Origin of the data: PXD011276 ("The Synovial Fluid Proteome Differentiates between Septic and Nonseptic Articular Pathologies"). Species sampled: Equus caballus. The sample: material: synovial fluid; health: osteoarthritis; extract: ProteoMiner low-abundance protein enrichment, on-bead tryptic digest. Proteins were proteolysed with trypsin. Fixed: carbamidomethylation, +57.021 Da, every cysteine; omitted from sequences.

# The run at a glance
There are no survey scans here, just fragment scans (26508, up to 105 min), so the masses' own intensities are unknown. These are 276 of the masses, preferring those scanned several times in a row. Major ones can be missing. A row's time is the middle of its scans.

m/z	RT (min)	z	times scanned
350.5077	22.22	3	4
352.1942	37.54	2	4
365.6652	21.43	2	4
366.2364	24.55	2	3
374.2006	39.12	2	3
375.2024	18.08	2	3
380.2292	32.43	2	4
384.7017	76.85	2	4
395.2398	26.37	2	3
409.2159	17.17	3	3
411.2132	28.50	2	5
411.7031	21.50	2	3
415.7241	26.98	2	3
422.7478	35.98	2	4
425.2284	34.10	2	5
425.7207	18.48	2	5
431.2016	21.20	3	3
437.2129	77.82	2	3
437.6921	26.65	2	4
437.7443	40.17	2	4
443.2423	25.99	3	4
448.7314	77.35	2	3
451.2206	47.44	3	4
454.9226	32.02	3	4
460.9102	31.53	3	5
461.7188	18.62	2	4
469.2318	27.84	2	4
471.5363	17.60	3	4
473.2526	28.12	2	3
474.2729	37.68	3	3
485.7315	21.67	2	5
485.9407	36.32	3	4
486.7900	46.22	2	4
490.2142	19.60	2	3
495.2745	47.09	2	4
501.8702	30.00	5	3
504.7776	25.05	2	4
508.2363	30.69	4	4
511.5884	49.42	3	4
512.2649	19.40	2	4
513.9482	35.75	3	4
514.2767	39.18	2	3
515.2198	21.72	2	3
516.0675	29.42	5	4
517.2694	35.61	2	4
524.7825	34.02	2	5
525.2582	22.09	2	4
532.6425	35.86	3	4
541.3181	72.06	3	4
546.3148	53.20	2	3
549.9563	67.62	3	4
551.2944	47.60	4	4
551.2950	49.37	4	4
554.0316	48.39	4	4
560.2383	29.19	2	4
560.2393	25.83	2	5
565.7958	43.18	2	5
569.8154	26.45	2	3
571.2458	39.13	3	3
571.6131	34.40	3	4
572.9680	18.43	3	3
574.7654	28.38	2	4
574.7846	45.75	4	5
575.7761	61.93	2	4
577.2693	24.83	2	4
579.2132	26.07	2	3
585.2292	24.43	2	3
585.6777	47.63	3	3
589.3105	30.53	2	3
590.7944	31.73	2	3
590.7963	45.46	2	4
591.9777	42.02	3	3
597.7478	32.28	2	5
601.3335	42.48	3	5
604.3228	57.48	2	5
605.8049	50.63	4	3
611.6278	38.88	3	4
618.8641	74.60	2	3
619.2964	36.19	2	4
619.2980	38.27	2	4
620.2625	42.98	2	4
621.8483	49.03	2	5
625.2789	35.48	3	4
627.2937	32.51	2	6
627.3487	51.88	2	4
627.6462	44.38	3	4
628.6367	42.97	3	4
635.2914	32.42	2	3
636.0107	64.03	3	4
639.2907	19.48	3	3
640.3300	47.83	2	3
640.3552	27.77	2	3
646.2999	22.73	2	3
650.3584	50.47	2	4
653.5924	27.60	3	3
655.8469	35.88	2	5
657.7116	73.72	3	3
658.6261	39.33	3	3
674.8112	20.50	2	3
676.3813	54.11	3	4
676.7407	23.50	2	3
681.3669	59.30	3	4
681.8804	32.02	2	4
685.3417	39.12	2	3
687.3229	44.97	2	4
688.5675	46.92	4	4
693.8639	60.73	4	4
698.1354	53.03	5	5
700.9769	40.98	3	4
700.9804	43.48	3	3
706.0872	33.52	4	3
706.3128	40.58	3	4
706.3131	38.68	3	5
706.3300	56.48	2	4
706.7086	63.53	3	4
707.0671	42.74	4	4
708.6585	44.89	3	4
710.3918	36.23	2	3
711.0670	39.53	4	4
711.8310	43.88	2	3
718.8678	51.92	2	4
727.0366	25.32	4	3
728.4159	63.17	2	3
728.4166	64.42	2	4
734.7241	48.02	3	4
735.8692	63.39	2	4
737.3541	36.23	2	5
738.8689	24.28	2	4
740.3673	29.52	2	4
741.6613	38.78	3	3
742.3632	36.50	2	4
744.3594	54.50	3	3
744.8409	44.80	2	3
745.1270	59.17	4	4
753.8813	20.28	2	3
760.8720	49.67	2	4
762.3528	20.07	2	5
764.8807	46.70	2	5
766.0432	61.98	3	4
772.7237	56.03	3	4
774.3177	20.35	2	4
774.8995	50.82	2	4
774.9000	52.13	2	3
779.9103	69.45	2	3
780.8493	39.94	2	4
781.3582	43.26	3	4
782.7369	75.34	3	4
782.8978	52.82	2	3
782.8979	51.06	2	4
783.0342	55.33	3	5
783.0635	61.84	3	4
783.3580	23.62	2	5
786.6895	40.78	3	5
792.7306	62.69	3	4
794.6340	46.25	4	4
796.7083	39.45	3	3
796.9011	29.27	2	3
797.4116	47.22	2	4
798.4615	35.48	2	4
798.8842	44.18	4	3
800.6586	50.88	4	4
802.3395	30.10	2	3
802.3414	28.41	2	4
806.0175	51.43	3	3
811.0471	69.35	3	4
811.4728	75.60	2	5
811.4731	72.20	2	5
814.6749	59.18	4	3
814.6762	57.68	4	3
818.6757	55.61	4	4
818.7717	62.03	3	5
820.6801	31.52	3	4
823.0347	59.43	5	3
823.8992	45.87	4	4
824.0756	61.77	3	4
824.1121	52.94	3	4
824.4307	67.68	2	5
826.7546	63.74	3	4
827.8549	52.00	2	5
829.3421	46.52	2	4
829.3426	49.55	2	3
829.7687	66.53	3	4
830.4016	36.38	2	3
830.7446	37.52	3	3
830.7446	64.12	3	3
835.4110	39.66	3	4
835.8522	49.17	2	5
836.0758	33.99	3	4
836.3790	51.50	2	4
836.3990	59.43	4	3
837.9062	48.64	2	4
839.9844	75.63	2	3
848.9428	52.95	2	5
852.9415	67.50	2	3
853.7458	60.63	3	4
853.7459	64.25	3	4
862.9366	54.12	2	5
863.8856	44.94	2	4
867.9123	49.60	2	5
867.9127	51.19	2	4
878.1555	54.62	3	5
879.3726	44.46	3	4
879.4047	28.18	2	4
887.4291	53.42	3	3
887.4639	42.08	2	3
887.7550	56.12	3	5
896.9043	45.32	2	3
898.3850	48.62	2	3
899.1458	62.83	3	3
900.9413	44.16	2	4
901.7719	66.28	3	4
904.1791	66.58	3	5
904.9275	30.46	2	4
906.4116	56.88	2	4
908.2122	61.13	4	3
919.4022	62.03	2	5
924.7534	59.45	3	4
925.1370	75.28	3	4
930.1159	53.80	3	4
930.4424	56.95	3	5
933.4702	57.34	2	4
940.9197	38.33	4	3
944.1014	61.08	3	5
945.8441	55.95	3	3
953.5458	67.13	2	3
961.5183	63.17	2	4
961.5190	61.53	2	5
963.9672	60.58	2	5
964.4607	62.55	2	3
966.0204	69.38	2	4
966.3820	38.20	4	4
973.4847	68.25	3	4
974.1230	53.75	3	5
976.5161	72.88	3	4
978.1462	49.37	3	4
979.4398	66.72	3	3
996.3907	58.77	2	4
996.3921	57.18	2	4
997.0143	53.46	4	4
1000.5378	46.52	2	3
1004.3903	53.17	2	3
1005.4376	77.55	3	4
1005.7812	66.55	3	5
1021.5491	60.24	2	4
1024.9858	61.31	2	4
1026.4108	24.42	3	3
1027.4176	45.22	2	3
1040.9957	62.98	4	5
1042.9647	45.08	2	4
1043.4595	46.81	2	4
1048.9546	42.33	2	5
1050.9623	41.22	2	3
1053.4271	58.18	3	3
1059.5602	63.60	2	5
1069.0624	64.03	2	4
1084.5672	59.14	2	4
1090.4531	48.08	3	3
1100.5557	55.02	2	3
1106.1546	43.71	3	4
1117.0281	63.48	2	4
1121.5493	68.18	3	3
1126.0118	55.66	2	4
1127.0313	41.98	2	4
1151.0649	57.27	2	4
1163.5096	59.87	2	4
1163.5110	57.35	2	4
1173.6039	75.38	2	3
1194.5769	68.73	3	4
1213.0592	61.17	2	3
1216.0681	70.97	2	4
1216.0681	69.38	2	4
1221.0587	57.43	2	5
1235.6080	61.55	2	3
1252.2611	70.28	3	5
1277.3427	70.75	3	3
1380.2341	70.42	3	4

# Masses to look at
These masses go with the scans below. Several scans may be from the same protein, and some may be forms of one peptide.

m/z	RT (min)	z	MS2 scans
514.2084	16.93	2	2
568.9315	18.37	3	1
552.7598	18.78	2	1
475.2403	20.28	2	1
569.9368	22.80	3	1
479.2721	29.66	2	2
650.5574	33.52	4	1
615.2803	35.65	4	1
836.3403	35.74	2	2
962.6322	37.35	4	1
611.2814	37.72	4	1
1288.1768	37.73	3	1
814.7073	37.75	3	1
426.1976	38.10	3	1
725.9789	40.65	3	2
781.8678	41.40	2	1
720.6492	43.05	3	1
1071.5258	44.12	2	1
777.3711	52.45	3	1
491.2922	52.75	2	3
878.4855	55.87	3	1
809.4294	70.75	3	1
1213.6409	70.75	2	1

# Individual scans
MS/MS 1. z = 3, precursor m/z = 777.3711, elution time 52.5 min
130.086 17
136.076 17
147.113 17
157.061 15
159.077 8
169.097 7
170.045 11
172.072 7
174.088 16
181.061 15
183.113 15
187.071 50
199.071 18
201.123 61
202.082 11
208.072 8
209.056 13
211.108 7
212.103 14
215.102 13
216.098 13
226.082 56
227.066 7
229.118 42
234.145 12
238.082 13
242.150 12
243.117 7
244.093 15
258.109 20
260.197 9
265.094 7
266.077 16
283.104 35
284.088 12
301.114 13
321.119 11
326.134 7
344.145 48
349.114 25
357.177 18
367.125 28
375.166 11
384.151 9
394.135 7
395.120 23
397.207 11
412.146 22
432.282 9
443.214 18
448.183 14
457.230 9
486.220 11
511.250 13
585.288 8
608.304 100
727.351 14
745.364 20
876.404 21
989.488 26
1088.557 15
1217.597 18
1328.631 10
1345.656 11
Likeliest peptide: ENGEVDLDIQEVIMHPNYSK
Certainty: 99%
Close rivals: none in contention
Peak assignments: 608.304 [y5] | 201.123 [internal-EV-CO] | 226.082 [b2-H2O] | 187.071 [internal-GE] | 344.145 [internal-EVD] | 229.118 [internal-EV] | 283.104 [b3-H2O] | 989.488 [y8] | 412.146 [b4-H2O] | 876.404 [y7] | 745.364 [y6] | 258.109 [internal-QE] | 443.214 [internal-VDLD] | 357.177 [internal-DIQ] | 1217.597 [y10] | 147.113 [y1] | 136.076 [Y immonium] | 130.086 [y1-NH3] | 1088.557 [y9] | 244.093 [b2] | 212.103 [internal-PN] | 727.351 [y6-H2O] | 301.114 [b3] | 216.098 [a2] | 511.250 [y4] | 215.102 [internal-VD] | 284.088 [b3-NH3] | 242.150 [internal-IQ] | 234.145 [y2] | 397.207 [y3] | 486.220 [internal-DIQE] | 1345.656 [y11] | 375.166 [internal-PNY] | 1328.631 [y11-NH3] | 457.230 [internal-EVDL] | 159.077 [internal-GE-CO] | 227.066 [b2-NH3] | 211.108 [internal-EV-H2O] | 326.134 [internal-EVD-H2O] | 172.072 [internal-NG]

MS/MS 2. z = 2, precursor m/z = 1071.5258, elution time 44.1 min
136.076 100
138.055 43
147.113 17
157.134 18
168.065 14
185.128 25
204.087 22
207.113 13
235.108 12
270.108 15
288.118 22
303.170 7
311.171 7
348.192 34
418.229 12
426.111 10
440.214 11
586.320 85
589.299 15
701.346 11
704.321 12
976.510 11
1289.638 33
Likeliest peptide: ALYASEAFPTDFKDPAAAEK
Certainty: 90%
Close rivals: none in contention
Peak assignments: 136.076 [Y immonium] | 586.320 [y6] | 348.192 [b3] | 1289.638 [y12] | 185.128 [b2] | 288.118 [internal-ASE] | 157.134 [a2] | 147.113 [y1] | 270.108 [internal-ASE-H2O] | 589.299 [internal-PTDFK] | 207.113 [internal-YA-CO] | 704.321 [internal-PTDFKD] | 235.108 [internal-YA] | 418.229 [y4] | 701.346 [y7] | 440.214 [internal-PAAAE] | 976.510 [y9] | 311.171 [internal-PAAA]

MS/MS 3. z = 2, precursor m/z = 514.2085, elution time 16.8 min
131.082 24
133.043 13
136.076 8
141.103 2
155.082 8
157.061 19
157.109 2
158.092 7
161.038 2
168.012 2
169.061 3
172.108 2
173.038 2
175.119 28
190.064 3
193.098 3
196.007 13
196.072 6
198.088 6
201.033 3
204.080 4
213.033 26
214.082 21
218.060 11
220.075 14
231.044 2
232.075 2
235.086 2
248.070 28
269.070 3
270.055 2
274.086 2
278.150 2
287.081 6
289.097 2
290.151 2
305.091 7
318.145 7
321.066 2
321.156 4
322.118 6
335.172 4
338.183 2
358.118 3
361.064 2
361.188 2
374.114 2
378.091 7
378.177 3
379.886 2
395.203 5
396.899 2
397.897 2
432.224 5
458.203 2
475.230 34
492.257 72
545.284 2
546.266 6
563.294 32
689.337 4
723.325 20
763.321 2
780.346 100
Likeliest peptide: SCGCAPGYR
Certainty: 99%
Close rivals: none in contention
Peak assignments: 780.346 [y7] | 492.257 [y4] | 475.230 [y4-NH3] | 563.294 [y5] | 248.070 [b2] | 175.119 [y1] | 723.325 [y6] | 220.075 [a2] | 133.043 [C(cam) immonium] | 218.060 [internal-CG] | 136.076 [Y immonium] | 155.082 [internal-PG] | 158.092 [y1-NH3] | 305.091 [b3] | 378.091 [internal-CGC] | 318.145 [internal-PGY] | 546.266 [y5-NH3] | 287.081 [b3-H2O] | 395.203 [y3] | 204.080 [internal-CA-CO] | 321.156 [y2-NH3] | 190.064 [internal-CG-CO] | 378.177 [y3-NH3] | 338.183 [y2] | 763.321 [y7-NH3] | 157.109 [y1-H2O] | 289.097 [internal-GCA] | 232.075 [internal-CA]

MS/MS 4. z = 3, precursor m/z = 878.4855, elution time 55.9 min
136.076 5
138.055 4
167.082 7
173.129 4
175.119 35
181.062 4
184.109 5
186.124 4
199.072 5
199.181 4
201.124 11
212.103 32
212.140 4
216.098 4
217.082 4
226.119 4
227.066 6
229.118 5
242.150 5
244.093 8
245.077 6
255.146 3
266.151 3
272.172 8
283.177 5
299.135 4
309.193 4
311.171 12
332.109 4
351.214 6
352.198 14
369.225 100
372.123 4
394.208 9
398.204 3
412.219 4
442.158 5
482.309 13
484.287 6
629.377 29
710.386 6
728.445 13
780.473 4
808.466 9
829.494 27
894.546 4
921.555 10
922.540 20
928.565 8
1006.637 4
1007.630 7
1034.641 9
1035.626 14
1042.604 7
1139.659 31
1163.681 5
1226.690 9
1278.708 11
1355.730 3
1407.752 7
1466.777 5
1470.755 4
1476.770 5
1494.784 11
Likeliest peptide: unknown
Seems to contain ions of: VEVRPQVLIQDESPNVTVFIPPR [z=3] - 175.119 [y1] | 229.118 [b2] | 272.172 [y2] | 369.225 [y3] | 482.309 [y4] | 484.287 [b4] | 629.377 [y5] | 728.445 [y6] | 808.466 [b7] | 829.494 [y7] | 921.555 [b8] | 928.565 [y8] | 1034.641 [b9] | 1042.604 [y9] | 1139.659 [y10] | 1226.690 [y11] | 1355.730 [y12] | 1470.755 [y13]

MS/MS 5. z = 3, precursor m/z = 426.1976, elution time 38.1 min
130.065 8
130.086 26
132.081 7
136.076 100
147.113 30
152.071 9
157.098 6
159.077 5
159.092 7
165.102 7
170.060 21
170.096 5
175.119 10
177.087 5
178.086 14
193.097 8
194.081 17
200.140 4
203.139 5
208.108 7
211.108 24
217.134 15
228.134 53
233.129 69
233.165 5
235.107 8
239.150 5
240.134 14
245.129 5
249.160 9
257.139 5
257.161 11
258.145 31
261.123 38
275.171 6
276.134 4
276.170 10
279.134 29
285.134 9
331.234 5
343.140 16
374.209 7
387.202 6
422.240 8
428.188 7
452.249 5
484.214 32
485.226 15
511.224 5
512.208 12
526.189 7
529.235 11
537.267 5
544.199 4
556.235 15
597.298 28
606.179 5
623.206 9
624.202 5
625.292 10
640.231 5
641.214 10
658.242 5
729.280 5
Likeliest peptide: no peptide assigned

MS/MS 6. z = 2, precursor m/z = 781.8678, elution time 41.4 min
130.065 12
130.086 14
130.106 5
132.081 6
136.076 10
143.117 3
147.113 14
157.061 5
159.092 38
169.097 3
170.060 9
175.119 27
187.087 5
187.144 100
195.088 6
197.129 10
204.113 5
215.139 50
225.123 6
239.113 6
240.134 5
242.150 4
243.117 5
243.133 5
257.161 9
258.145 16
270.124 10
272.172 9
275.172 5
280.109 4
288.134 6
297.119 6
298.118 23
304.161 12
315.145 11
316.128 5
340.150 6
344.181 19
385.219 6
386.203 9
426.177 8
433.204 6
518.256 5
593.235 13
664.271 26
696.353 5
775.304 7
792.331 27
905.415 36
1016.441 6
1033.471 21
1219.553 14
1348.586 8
Likeliest peptide: TLEWQLQACEER
Certainty: 99%
Close rivals: none in contention
Peak assignments: 187.144 [a2] | 215.139 [b2] | 159.092 [W immonium] | 905.415 [y7] | 175.119 [y1] | 792.331 [y6] | 664.271 [y5] | 298.118 [internal-EW-H2O] | 1033.471 [y8] | 344.181 [b3] | 1219.553 [y9] | 593.235 [y4] | 304.161 [y2] | 315.145 [internal-WQ] | 197.129 [b2-H2O] | 1348.586 [y10] | 775.304 [y6-NH3] | 1016.441 [y8-NH3] | 225.123 [internal-LE-H2O] | 288.134 [internal-EW-CO] | 433.204 [y3] | 316.128 [internal-EW] | 243.133 [internal-LE] | 242.150 [internal-QL]

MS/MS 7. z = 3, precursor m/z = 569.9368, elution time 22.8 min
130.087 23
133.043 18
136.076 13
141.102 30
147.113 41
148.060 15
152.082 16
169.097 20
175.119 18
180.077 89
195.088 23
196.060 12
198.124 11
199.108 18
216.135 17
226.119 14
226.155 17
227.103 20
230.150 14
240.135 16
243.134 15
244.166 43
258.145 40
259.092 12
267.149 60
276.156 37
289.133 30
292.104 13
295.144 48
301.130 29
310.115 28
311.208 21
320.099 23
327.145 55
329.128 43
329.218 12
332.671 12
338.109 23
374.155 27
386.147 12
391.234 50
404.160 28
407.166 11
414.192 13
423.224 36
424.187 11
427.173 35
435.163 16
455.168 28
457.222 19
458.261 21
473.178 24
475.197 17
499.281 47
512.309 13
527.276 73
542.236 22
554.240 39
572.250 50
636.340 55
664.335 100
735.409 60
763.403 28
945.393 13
Likeliest peptide: RPCLHVPACKDPEE
Certainty: 85%
Close rivals: another sequence or form (confidence 15%)
Peak assignments: 664.335 [b5] | 527.276 [b4] | 735.409 [a6] | 636.340 [a5] | 499.281 [a4] | 763.403 [b6] | 374.155 [y3] | 133.043 [C(cam) immonium] | 148.060 [y1] | 414.192 [b3] | 945.393 [y8] | 332.671 [b5 2+] | 259.092 [y2-H2O]

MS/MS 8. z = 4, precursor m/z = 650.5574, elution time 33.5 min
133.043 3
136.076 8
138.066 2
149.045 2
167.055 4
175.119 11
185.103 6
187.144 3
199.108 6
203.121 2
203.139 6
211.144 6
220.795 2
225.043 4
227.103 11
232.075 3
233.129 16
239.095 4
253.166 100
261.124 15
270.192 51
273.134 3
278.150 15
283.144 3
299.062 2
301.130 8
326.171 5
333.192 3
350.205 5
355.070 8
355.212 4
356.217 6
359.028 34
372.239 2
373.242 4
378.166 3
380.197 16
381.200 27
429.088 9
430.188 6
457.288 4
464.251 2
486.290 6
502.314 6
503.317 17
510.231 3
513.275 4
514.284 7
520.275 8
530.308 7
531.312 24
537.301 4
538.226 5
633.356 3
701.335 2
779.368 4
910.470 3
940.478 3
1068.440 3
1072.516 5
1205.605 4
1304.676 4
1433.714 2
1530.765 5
Likeliest peptide: LGDDHLQCEPEVMFPCGRPGKR at M+1
Certainty: 90%
Close rivals: none in contention
Peak assignments: 175.119 [y1] | 538.226 [b5] | 1530.765 [y13] | 779.368 [b7] | 1205.605 [y10] | 1304.676 [y11] | 457.288 [y4] | 510.231 [a5] | 910.470 [y8-NH3] | 1068.440 [b9] | 133.043 [C(cam) immonium] | 464.251 [y8 2+] | 1433.714 [y12]

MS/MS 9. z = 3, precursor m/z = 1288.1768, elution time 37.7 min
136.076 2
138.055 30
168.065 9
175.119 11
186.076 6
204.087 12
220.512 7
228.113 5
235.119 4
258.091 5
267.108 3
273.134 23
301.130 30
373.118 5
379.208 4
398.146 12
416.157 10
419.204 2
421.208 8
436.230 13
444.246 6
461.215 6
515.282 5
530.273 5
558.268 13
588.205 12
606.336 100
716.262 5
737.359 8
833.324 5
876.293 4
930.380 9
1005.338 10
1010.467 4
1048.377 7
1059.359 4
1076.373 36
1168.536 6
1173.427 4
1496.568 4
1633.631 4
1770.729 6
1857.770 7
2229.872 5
Likeliest peptide: unidentified

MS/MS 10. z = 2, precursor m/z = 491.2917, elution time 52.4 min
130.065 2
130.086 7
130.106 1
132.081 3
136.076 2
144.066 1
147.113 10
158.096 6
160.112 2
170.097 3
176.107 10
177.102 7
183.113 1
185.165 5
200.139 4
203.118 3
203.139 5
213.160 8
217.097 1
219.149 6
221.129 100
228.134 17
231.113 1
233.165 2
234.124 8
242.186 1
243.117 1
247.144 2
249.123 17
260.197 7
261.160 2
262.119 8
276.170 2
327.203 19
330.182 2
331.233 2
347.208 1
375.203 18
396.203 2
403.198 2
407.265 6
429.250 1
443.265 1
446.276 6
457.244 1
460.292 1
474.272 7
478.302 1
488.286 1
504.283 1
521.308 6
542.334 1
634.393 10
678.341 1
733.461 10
Likeliest peptide: TFVLNFIK
Certainty: 99%
Close rivals: none in contention
Peak assignments: 221.129 [a2] | 327.203 [internal-VLN] | 375.203 [internal-LNF] | 228.134 [internal-LN] | 249.123 [b2] | 733.461 [y6] | 147.113 [y1] | 634.393 [y5] | 234.124 [internal-NF-CO] | 262.119 [internal-NF] | 213.160 [internal-VL] | 474.272 [internal-FVLN] | 130.086 [y1-NH3] | 260.197 [y2] | 521.308 [y4] | 407.265 [y3] | 219.149 [internal-FV-CO] | 185.165 [internal-VL-CO] | 200.139 [internal-LN-CO] | 247.144 [internal-FV] | 330.182 [b3-H2O] | 261.160 [y4 2+] | 504.283 [y4-NH3] | 242.186 [y2-H2O] | 488.286 [internal-LNFI] | 443.265 [b4-H2O] | 231.113 [b2-H2O]

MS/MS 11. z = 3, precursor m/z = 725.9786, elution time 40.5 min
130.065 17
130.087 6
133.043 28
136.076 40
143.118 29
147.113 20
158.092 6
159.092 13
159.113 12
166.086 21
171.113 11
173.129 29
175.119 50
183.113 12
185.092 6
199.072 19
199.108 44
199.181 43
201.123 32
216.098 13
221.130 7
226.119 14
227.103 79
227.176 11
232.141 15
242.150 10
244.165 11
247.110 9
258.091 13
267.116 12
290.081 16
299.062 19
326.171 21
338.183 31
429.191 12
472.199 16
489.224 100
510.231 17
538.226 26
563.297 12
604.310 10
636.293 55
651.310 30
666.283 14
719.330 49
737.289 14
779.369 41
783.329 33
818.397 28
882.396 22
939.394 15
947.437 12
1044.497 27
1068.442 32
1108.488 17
Likeliest peptide: LGDDHLQCEPEVM[+15.9949]FPCGR
Certainty: 99%
Close rivals: none in contention
Peak assignments: 489.224 [y4] | 636.293 [y5] | 175.119 [y1] | 719.330 [y6-CH4SO] | 779.369 [b7] | 783.329 [y6] | 1068.442 [b9] | 651.310 [b6] | 143.118 [a2] | 818.397 [y7-CH4SO] | 133.043 [C(cam) immonium] | 1044.497 [y9-CH4SO] | 538.226 [b5] | 882.396 [y7] | 326.171 [internal-PEV] | 510.231 [a5] | 1108.488 [y9] | 472.199 [y4-NH3] | 232.141 [y2] | 939.394 [b8] | 947.437 [y8-CH4SO] | 171.113 [b2] | 158.092 [y1-NH3]

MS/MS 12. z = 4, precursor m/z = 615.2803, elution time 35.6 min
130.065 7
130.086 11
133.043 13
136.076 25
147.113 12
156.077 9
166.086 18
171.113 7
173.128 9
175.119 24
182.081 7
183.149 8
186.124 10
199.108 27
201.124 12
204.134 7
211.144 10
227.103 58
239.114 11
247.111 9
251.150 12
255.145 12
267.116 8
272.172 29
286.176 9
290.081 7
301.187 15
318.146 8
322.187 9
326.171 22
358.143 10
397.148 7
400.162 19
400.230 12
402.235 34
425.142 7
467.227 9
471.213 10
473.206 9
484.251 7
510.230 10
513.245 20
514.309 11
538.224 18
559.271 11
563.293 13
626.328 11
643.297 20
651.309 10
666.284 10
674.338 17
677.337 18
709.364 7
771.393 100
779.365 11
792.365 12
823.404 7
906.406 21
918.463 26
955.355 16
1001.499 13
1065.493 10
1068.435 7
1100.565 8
Compared with scan 11, this peptide measures about 282.18 Da heavier. Shared peaks include that scan's b2, b5, b6, b7 and b9. Shifted by that mass: that scan's y2 to 514.309 (y5 here), y4 to 771.393 (y7 here), y5 to 918.463 (y8 here), y6 to 1065.493 (y9 here).
Likeliest peptide: LGDDHLQCEPEVM[+15.9949]FPCGRPGK
Certainty: 99%
Close rivals: none in contention
Peak assignments: 771.393 [y7] | 918.463 [y8] | 326.171 [internal-PEV] | 538.224 [b5] | 674.338 [y6] | 301.187 [y3] | 133.043 [C(cam) immonium] | 1001.499 [y9-CH4SO] | 147.113 [y1] | 779.365 [b7] | 514.309 [y5] | 130.086 [y1-NH3] | 186.124 [y2-H2O] | 510.230 [a5] | 651.309 [b6] | 1065.493 [y9] | 471.213 [internal-PCGR] | 473.206 [internal-PEVM[+15.9949]] | 1100.565 [y10-CH4SO] | 1068.435 [b9] | 171.113 [b2] | 425.142 [internal-GDDH] | 204.134 [y2]
Another precursor seems to contribute: FDHLITNVNDNYQPR [z=3] - 175.119 [y1] | 272.172 [y2] | 400.162 [b3] | 400.230 [y3] | 513.245 [b4] | 563.293 [y4] | 626.328 [b5] | 677.337 [y5] | 792.365 [y6] | 906.406 [y7]

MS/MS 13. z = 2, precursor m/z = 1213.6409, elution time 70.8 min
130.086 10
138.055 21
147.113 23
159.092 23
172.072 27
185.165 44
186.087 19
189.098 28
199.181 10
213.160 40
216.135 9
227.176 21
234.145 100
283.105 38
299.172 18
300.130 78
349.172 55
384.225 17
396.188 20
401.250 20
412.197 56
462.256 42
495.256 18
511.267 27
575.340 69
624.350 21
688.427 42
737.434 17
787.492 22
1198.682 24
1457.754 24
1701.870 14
Likeliest peptide: LVNGQLTGWGDSPWQVILLDSK
Certainty: 99%
Close rivals: none in contention
Peak assignments: 234.145 [y2] | 300.130 [internal-NGQ] | 575.340 [y5] | 412.197 [internal-PWQ] | 349.172 [y3] | 185.165 [a2] | 688.427 [y6] | 462.256 [y4] | 213.160 [b2] | 511.267 [internal-PWQV] | 172.072 [internal-NG] | 1198.682 [y10] | 1457.754 [y13] | 159.092 [W immonium] | 147.113 [y1] | 787.492 [y7] | 227.176 [internal-IL] | 624.350 [internal-PWQVI] | 186.087 [internal-GQ] | 299.172 [internal-GQL] | 495.256 [b5-NH3] | 737.434 [internal-PWQVIL] | 384.225 [b4] | 199.181 [internal-IL-CO] | 130.086 [y1-NH3] | 216.135 [y2-H2O]

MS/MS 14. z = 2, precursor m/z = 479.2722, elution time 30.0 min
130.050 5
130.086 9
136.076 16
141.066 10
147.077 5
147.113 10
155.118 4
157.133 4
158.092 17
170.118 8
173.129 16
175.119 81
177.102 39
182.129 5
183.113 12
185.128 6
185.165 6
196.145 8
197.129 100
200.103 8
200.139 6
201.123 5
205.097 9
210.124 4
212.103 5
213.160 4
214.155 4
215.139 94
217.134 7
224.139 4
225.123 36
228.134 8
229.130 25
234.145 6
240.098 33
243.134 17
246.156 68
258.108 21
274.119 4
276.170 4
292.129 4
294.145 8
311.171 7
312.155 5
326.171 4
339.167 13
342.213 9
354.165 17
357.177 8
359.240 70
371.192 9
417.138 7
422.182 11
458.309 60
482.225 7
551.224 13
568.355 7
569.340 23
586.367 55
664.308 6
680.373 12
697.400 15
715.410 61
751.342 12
Likeliest peptide: ELNELIAR
Certainty: 95%
Close rivals: none in contention
Peak assignments: 215.139 [a2] | 175.119 [y1] | 359.240 [y3] | 246.156 [y2] | 715.410 [y6] | 225.123 [b2-H2O] | 229.130 [y2-NH3] | 243.134 [b2] | 158.092 [y1-NH3] | 697.400 [y6-H2O] | 339.167 [b3-H2O] | 342.213 [y3-NH3] | 357.177 [b3] | 228.134 [internal-LN] | 185.128 [internal-IA] | 200.139 [internal-LN-CO] | 157.133 [internal-IA-CO]

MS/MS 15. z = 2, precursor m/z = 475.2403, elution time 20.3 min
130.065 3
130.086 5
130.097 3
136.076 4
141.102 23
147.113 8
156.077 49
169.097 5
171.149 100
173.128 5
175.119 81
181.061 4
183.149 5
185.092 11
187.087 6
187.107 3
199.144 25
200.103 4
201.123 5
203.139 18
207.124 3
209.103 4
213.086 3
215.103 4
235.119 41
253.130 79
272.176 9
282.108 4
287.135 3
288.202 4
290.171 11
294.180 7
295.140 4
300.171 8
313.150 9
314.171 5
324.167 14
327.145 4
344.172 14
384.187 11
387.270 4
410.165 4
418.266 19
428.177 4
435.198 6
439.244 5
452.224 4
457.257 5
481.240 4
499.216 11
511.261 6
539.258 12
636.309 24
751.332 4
Likeliest peptide: VVDPSQAPH
Certainty: 99%
Close rivals: none in contention
Peak assignments: 171.149 [a2] | 253.130 [y2] | 156.077 [y1] | 235.119 [y2-H2O] | 199.144 [b2] | 636.309 [y6] | 141.102 [internal-AP-CO] | 324.167 [y3] | 539.258 [y5] | 384.187 [internal-PSQA] | 185.092 [internal-PS] | 313.150 [internal-PSQ] | 435.198 [y4-NH3] | 314.171 [b3] | 169.097 [internal-AP] | 295.140 [internal-PSQ-H2O] | 428.177 [internal-DPSQ] | 751.332 [y7] | 481.240 [internal-PSQAP] | 200.103 [internal-QA] | 452.224 [y4] | 215.103 [internal-VD] | 213.086 [internal-DP] | 187.107 [internal-VD-CO] | 287.135 [internal-SQA]

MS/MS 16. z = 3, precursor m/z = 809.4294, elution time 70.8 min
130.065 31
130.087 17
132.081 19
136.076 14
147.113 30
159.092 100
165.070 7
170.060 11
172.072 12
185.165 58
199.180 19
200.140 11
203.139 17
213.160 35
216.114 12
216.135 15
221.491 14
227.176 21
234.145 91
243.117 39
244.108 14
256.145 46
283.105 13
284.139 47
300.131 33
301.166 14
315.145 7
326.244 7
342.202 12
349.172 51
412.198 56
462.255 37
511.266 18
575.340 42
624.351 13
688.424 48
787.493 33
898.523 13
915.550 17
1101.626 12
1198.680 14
Same neutral mass as scan 13, in a different charge state and at about the same time. The peaks in common include scan 13's y1, y2, y3, y4, y5, y6, y7 and y10.
Likeliest peptide: LVNGQLTGWGDSPWQVILLDSK
Certainty: 99%
Close rivals: none in contention
Peak assignments: 159.092 [W immonium] | 234.145 [y2] | 185.165 [a2] | 412.198 [internal-PWQ] | 349.172 [y3] | 688.424 [y6] | 284.139 [internal-PW] | 256.145 [internal-PW-CO] | 575.340 [y5] | 462.255 [y4] | 213.160 [b2] | 300.131 [internal-NGQ] | 787.493 [y7] | 147.113 [y1] | 227.176 [internal-IL] | 199.180 [internal-IL-CO] | 511.266 [internal-PWQV] | 130.087 [y1-NH3] | 915.550 [y8] | 216.135 [y2-H2O] | 1198.680 [y10] | 244.108 [internal-GW] | 624.351 [internal-PWQVI] | 898.523 [y8-NH3] | 342.202 [internal-LLD] | 216.114 [internal-GW-CO] | 1101.626 [y9] | 172.072 [internal-NG] | 326.244 [internal-VIL] | 315.145 [internal-WQ]

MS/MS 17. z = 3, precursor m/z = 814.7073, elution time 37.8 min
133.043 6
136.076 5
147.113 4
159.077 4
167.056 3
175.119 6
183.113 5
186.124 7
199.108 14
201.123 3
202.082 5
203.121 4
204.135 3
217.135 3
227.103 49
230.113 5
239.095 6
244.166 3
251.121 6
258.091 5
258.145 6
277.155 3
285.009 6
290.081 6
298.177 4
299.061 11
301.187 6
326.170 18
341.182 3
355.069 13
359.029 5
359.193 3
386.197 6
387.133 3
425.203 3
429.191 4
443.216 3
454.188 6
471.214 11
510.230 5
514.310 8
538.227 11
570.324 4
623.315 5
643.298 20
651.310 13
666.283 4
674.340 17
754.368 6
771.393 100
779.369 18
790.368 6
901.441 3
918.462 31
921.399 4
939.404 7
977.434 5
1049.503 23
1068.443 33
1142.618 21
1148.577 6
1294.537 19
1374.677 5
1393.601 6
Against scan 12, this peptide measures about 15.99 Da lighter. Shared peaks include scan 12's b9, y1, y2, y3, y5, y6, y7 and y8. Shifted by that mass: scan 12's y9 to 1049.503.
Likeliest peptide: LGDDHLQCEPEVMFPCGRPGK
Certainty: 99%
Close rivals: none in contention
Peak assignments: 771.393 [y7] | 227.103 [internal-EP] | 1068.443 [b9] | 918.462 [y8] | 1049.503 [y9] | 1294.537 [b11] | 779.369 [b7] | 326.170 [internal-PEV] | 674.340 [y6] | 199.108 [internal-EP-CO] | 651.310 [b6] | 471.214 [internal-PCGR] | 538.227 [b5] | 514.310 [y5] | 939.404 [b8] | 186.124 [y2-H2O] | 386.197 [y7 2+] | 133.043 [C(cam) immonium] | 290.081 [internal-CE] | 1148.577 [y10] | 258.145 [a3] | 754.368 [y7-NH3] | 1393.601 [b12] | 301.187 [y3] | 623.315 [a6] | 258.091 [internal-PC] | 510.230 [a5] | 1374.677 [y12] | 147.113 [y1] | 387.133 [internal-CEP] | 901.441 [y8-NH3] | 204.135 [y2]

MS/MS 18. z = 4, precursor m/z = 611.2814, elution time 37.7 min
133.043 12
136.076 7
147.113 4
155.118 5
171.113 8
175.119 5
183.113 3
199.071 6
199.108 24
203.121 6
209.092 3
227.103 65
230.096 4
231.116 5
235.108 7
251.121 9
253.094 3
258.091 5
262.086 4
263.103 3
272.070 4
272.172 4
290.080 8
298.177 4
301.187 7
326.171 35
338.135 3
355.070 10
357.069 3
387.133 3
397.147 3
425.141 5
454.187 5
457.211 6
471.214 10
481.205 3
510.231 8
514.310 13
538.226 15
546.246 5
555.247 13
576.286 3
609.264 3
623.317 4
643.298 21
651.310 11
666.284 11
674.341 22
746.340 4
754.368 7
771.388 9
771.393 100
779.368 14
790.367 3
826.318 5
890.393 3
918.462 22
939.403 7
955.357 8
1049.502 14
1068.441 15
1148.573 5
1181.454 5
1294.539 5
Same neutral mass as scan 17, in a different charge state and at about the same time. Recurring here: that scan's y1, y3, y5, y6, y7, y8, y9 and y10.
Likeliest peptide: LGDDHLQCEPEVMFPCGRPGK
Certainty: 99%
Close rivals: none in contention
Peak assignments: 771.393 [y7] | 227.103 [internal-EP] | 326.171 [internal-PEV] | 199.108 [internal-EP-CO] | 918.462 [y8] | 674.341 [y6] | 538.226 [b5] | 1068.441 [b9] | 1049.502 [y9] | 779.368 [b7] | 555.247 [y14 3+] | 514.310 [y5] | 133.043 [C(cam) immonium] | 651.310 [b6] | 471.214 [internal-PCGR] | 171.113 [b2] | 510.231 [a5] | 290.080 [internal-CE] | 939.403 [b8] | 301.187 [y3] | 754.368 [y7-NH3] | 203.121 [internal-VM-CO] | 457.211 [internal-PEVM] | 1294.539 [b11] | 425.141 [internal-GDDH] | 231.116 [internal-VM] | 1148.573 [y10] | 258.091 [internal-PC] | 147.113 [y1] | 230.096 [internal-PC-CO] | 623.317 [a6] | 272.070 [internal-CE-H2O] | 262.086 [internal-CE-CO] | 209.092 [internal-EP-H2O] | 253.094 [internal-DH] | 481.205 [internal-DDHL] | 387.133 [internal-CEP]

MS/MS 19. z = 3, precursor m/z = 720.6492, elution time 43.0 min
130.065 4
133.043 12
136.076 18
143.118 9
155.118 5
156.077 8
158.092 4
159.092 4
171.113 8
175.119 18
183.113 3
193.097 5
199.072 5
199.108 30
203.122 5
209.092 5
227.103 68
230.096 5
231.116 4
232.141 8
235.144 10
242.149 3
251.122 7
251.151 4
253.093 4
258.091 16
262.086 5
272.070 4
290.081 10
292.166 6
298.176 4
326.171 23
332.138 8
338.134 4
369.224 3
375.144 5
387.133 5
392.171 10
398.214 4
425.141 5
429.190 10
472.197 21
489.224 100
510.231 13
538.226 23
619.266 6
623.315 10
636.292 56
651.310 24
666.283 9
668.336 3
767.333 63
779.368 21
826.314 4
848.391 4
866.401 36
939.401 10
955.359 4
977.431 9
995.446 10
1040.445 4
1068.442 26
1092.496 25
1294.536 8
Relative to scan 11, this peptide measures about 15.99 Da lighter. Shared peaks include that scan's b6, b7, b8, b9, y1, y2, y4 and y5. Moved by the same mass: that scan's y6 to 767.333, y7 to 866.401, y9 to 1092.496.
Likeliest peptide: LGDDHLQCEPEVMFPCGR
Certainty: 99%
Close rivals: none in contention
Peak assignments: 489.224 [y4] | 227.103 [internal-EP] | 767.333 [y6] | 636.292 [y5] | 866.401 [y7] | 199.108 [internal-EP-CO] | 1068.442 [b9] | 1092.496 [y9] | 651.310 [b6] | 326.171 [internal-PEV] | 538.226 [b5] | 472.197 [y4-NH3] | 779.368 [b7] | 175.119 [y1] | 258.091 [internal-PC] | 510.231 [a5] | 133.043 [C(cam) immonium] | 995.446 [y8] | 392.171 [y3] | 290.081 [internal-CE] | 623.315 [a6] | 939.401 [b8] | 143.118 [a2] | 977.431 [y8-H2O] | 232.141 [y2] | 1294.536 [b11] | 171.113 [b2] | 619.266 [y5-NH3] | 230.096 [internal-PC-CO] | 209.092 [internal-EP-H2O] | 203.122 [internal-VM-CO] | 375.144 [y3-NH3] | 387.133 [internal-CEP] | 425.141 [internal-GDDH] | 262.086 [internal-CE-CO] | 1040.445 [a9] | 231.116 [internal-VM] | 158.092 [y1-NH3] | 253.093 [internal-DH] | 272.070 [internal-CE-H2O] | 251.151 [internal-HL] | 242.149 [internal-LQ]

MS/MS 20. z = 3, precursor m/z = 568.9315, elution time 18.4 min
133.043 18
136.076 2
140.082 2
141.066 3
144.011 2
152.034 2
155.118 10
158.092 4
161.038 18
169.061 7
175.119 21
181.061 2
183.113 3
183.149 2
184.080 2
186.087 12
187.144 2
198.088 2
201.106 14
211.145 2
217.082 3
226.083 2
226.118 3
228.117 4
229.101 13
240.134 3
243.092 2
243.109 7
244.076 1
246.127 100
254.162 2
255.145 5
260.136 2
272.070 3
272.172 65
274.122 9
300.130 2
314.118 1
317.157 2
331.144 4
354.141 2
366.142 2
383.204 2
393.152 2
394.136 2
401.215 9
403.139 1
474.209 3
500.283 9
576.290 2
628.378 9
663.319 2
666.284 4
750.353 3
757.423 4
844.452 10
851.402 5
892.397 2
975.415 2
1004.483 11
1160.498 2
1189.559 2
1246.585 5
Likeliest peptide: CIGQGGQCSEKVEPR
Certainty: 99%
Close rivals: none in contention
Peak assignments: 246.127 [a2] | 272.172 [y2] | 175.119 [y1] | 133.043 [a1] | 186.087 [internal-GQ] | 1004.483 [y8] | 844.452 [y7] | 401.215 [y3] | 628.378 [y5] | 274.122 [b2] | 500.283 [y4] | 243.109 [internal-GQG] | 1246.585 [y11] | 255.145 [y2-NH3] | 331.144 [b3] | 757.423 [y6] | 158.092 [y1-NH3] | 217.082 [internal-SE] | 1189.559 [y10] | 383.204 [y3-H2O] | 300.130 [internal-GQGG] | 254.162 [y2-H2O] | 403.139 [internal-GGQC]

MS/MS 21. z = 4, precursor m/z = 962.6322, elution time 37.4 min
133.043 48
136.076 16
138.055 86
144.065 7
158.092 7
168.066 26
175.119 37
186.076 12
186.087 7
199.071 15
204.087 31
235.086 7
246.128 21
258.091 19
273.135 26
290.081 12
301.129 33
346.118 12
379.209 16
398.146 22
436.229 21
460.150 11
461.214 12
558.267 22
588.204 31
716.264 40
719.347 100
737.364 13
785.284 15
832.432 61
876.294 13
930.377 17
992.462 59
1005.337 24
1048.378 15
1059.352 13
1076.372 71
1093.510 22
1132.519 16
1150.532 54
Likeliest peptide: HYDGDQCEAPPPEHPCDSPCCGQGTCIDGIGGFR at M+1
Certainty: 80%
Close rivals: HYDGDQCEAPPPEHPCDSPCCGQ[+0.9840]GTCIDGIGGFR (confidence 5%)
Peak assignments, taking the likeliest candidate: 1076.372 [b9] | 133.043 [C(cam) immonium] | 716.264 [b6] | 175.119 [y1] | 301.129 [b2] | 588.204 [b5] | 273.135 [a2] | 1005.337 [b8] | 558.267 [internal-PPPEH] | 398.146 [b3-H2O] | 436.229 [y4] | 136.076 [Y immonium] | 379.209 [y3] | 1048.378 [a9] | 876.294 [b7] | 1059.352 [b9-NH3] | 346.118 [internal-CGQ] | 461.214 [internal-PPEH] | 460.150 [internal-PCDS] | 158.092 [y1-NH3]

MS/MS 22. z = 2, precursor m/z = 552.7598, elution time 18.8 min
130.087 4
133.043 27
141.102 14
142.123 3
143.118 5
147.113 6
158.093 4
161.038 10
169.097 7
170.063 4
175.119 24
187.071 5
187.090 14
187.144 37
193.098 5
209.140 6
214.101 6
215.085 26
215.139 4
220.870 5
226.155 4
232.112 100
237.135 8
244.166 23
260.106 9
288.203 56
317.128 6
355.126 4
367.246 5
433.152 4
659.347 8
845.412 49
Likeliest peptide: CVGEQQDIR
Certainty: 99%
Close rivals: none in contention
Peak assignments: 232.112 [a2] | 288.203 [y2] | 845.412 [y7] | 133.043 [a1] | 175.119 [y1] | 260.106 [b2] | 659.347 [y5] | 317.128 [b3] | 187.071 [internal-GE] | 158.093 [y1-NH3]

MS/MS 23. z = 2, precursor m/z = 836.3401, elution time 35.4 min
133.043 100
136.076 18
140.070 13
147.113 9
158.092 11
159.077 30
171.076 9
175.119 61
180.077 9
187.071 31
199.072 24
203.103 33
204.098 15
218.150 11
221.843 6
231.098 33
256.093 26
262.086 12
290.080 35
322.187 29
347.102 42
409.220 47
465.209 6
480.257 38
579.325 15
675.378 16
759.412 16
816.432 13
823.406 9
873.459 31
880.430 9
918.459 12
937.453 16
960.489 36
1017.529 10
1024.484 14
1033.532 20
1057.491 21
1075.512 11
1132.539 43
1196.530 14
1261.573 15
Likeliest peptide: DACEGDSGGPM[+15.9949]VASFR
Certainty: 99%
Close rivals: none in contention
Peak assignments: 133.043 [C(cam) immonium] | 175.119 [y1] | 409.220 [y3] | 1132.539 [y12-CH4SO] | 347.102 [b3] | 480.257 [y4] | 960.489 [y10-CH4SO] | 187.071 [b2] | 873.459 [y9-CH4SO] | 159.077 [a2] | 322.187 [y2] | 759.412 [y7-CH4SO] | 937.453 [y9] | 579.325 [y5] | 1261.573 [y13-CH4SO] | 1024.484 [y10] | 1196.530 [y12] | 816.432 [y8-CH4SO] | 1075.512 [y11-CH4SO] | 158.092 [y1-NH3] | 880.430 [y8] | 823.406 [y7]

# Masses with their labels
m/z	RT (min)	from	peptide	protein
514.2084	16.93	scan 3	SCGCAPGYR	PROC
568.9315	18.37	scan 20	CIGQGGQCSEKVEPR	CFP
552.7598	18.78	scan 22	CVGEQQDIR	CFP
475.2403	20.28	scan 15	VVDPSQAPH	SERPINA3
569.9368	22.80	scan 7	RPCLHVPACKDPEE	CFP
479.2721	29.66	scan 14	ELNELIAR	CALML5
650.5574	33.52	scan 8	LGDDHLQCEPEVMFPCGRPGKR at M+1	PROC
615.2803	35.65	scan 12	LGDDHLQCEPEVM[+15.9949]FPCGRPGK	PROC
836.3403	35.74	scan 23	DACEGDSGGPM[+15.9949]VASFR	PROC
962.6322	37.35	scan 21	HYDGDQCEAPPPEHPCDSPCCGQGTCIDGIGGFR at M+1 (uncertain)	PROC
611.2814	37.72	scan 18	LGDDHLQCEPEVMFPCGRPGK	PROC
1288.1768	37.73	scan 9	unknown	-
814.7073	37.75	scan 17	LGDDHLQCEPEVMFPCGRPGK	PROC
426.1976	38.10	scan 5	unknown	-
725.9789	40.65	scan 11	LGDDHLQCEPEVM[+15.9949]FPCGR	PROC
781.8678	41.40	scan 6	TLEWQLQACEER	CFP
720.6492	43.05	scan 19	LGDDHLQCEPEVMFPCGR	PROC
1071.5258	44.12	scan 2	ALYASEAFPTDFKDPAAAEK	SERPINA3
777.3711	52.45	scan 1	ENGEVDLDIQEVIMHPNYSK	PROC
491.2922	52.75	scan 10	TFVLNFIK	PROC
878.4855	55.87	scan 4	unknown	-
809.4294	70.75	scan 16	LVNGQLTGWGDSPWQVILLDSK	PROC
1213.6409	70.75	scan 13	LVNGQLTGWGDSPWQVILLDSK	PROC

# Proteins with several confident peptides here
- Scans 1, 3, 8, 10, 11, 12, 13, 16, 17, 18, 19, 21 and 23: 9 peptides of Vitamin K-dependent protein C (PROC, A0A3Q2HDL4). These scans cover residues 108-141, 181-211, 233-254, 295-314, 374-381 and 413-428 of its 478 residues.
- Scans 2 and 15: 2 peptides of Serpin family A member 3 (SERPINA3, F6ZLR1). These scans cover residues 209-228 and 466-474 of its 474 residues.
- Scans 6, 7, 20 and 22: 4 peptides of Complement factor properdin (CFP, F6SP74). These scans cover residues 103-129, 359-367 and 452-465 of its 468 residues.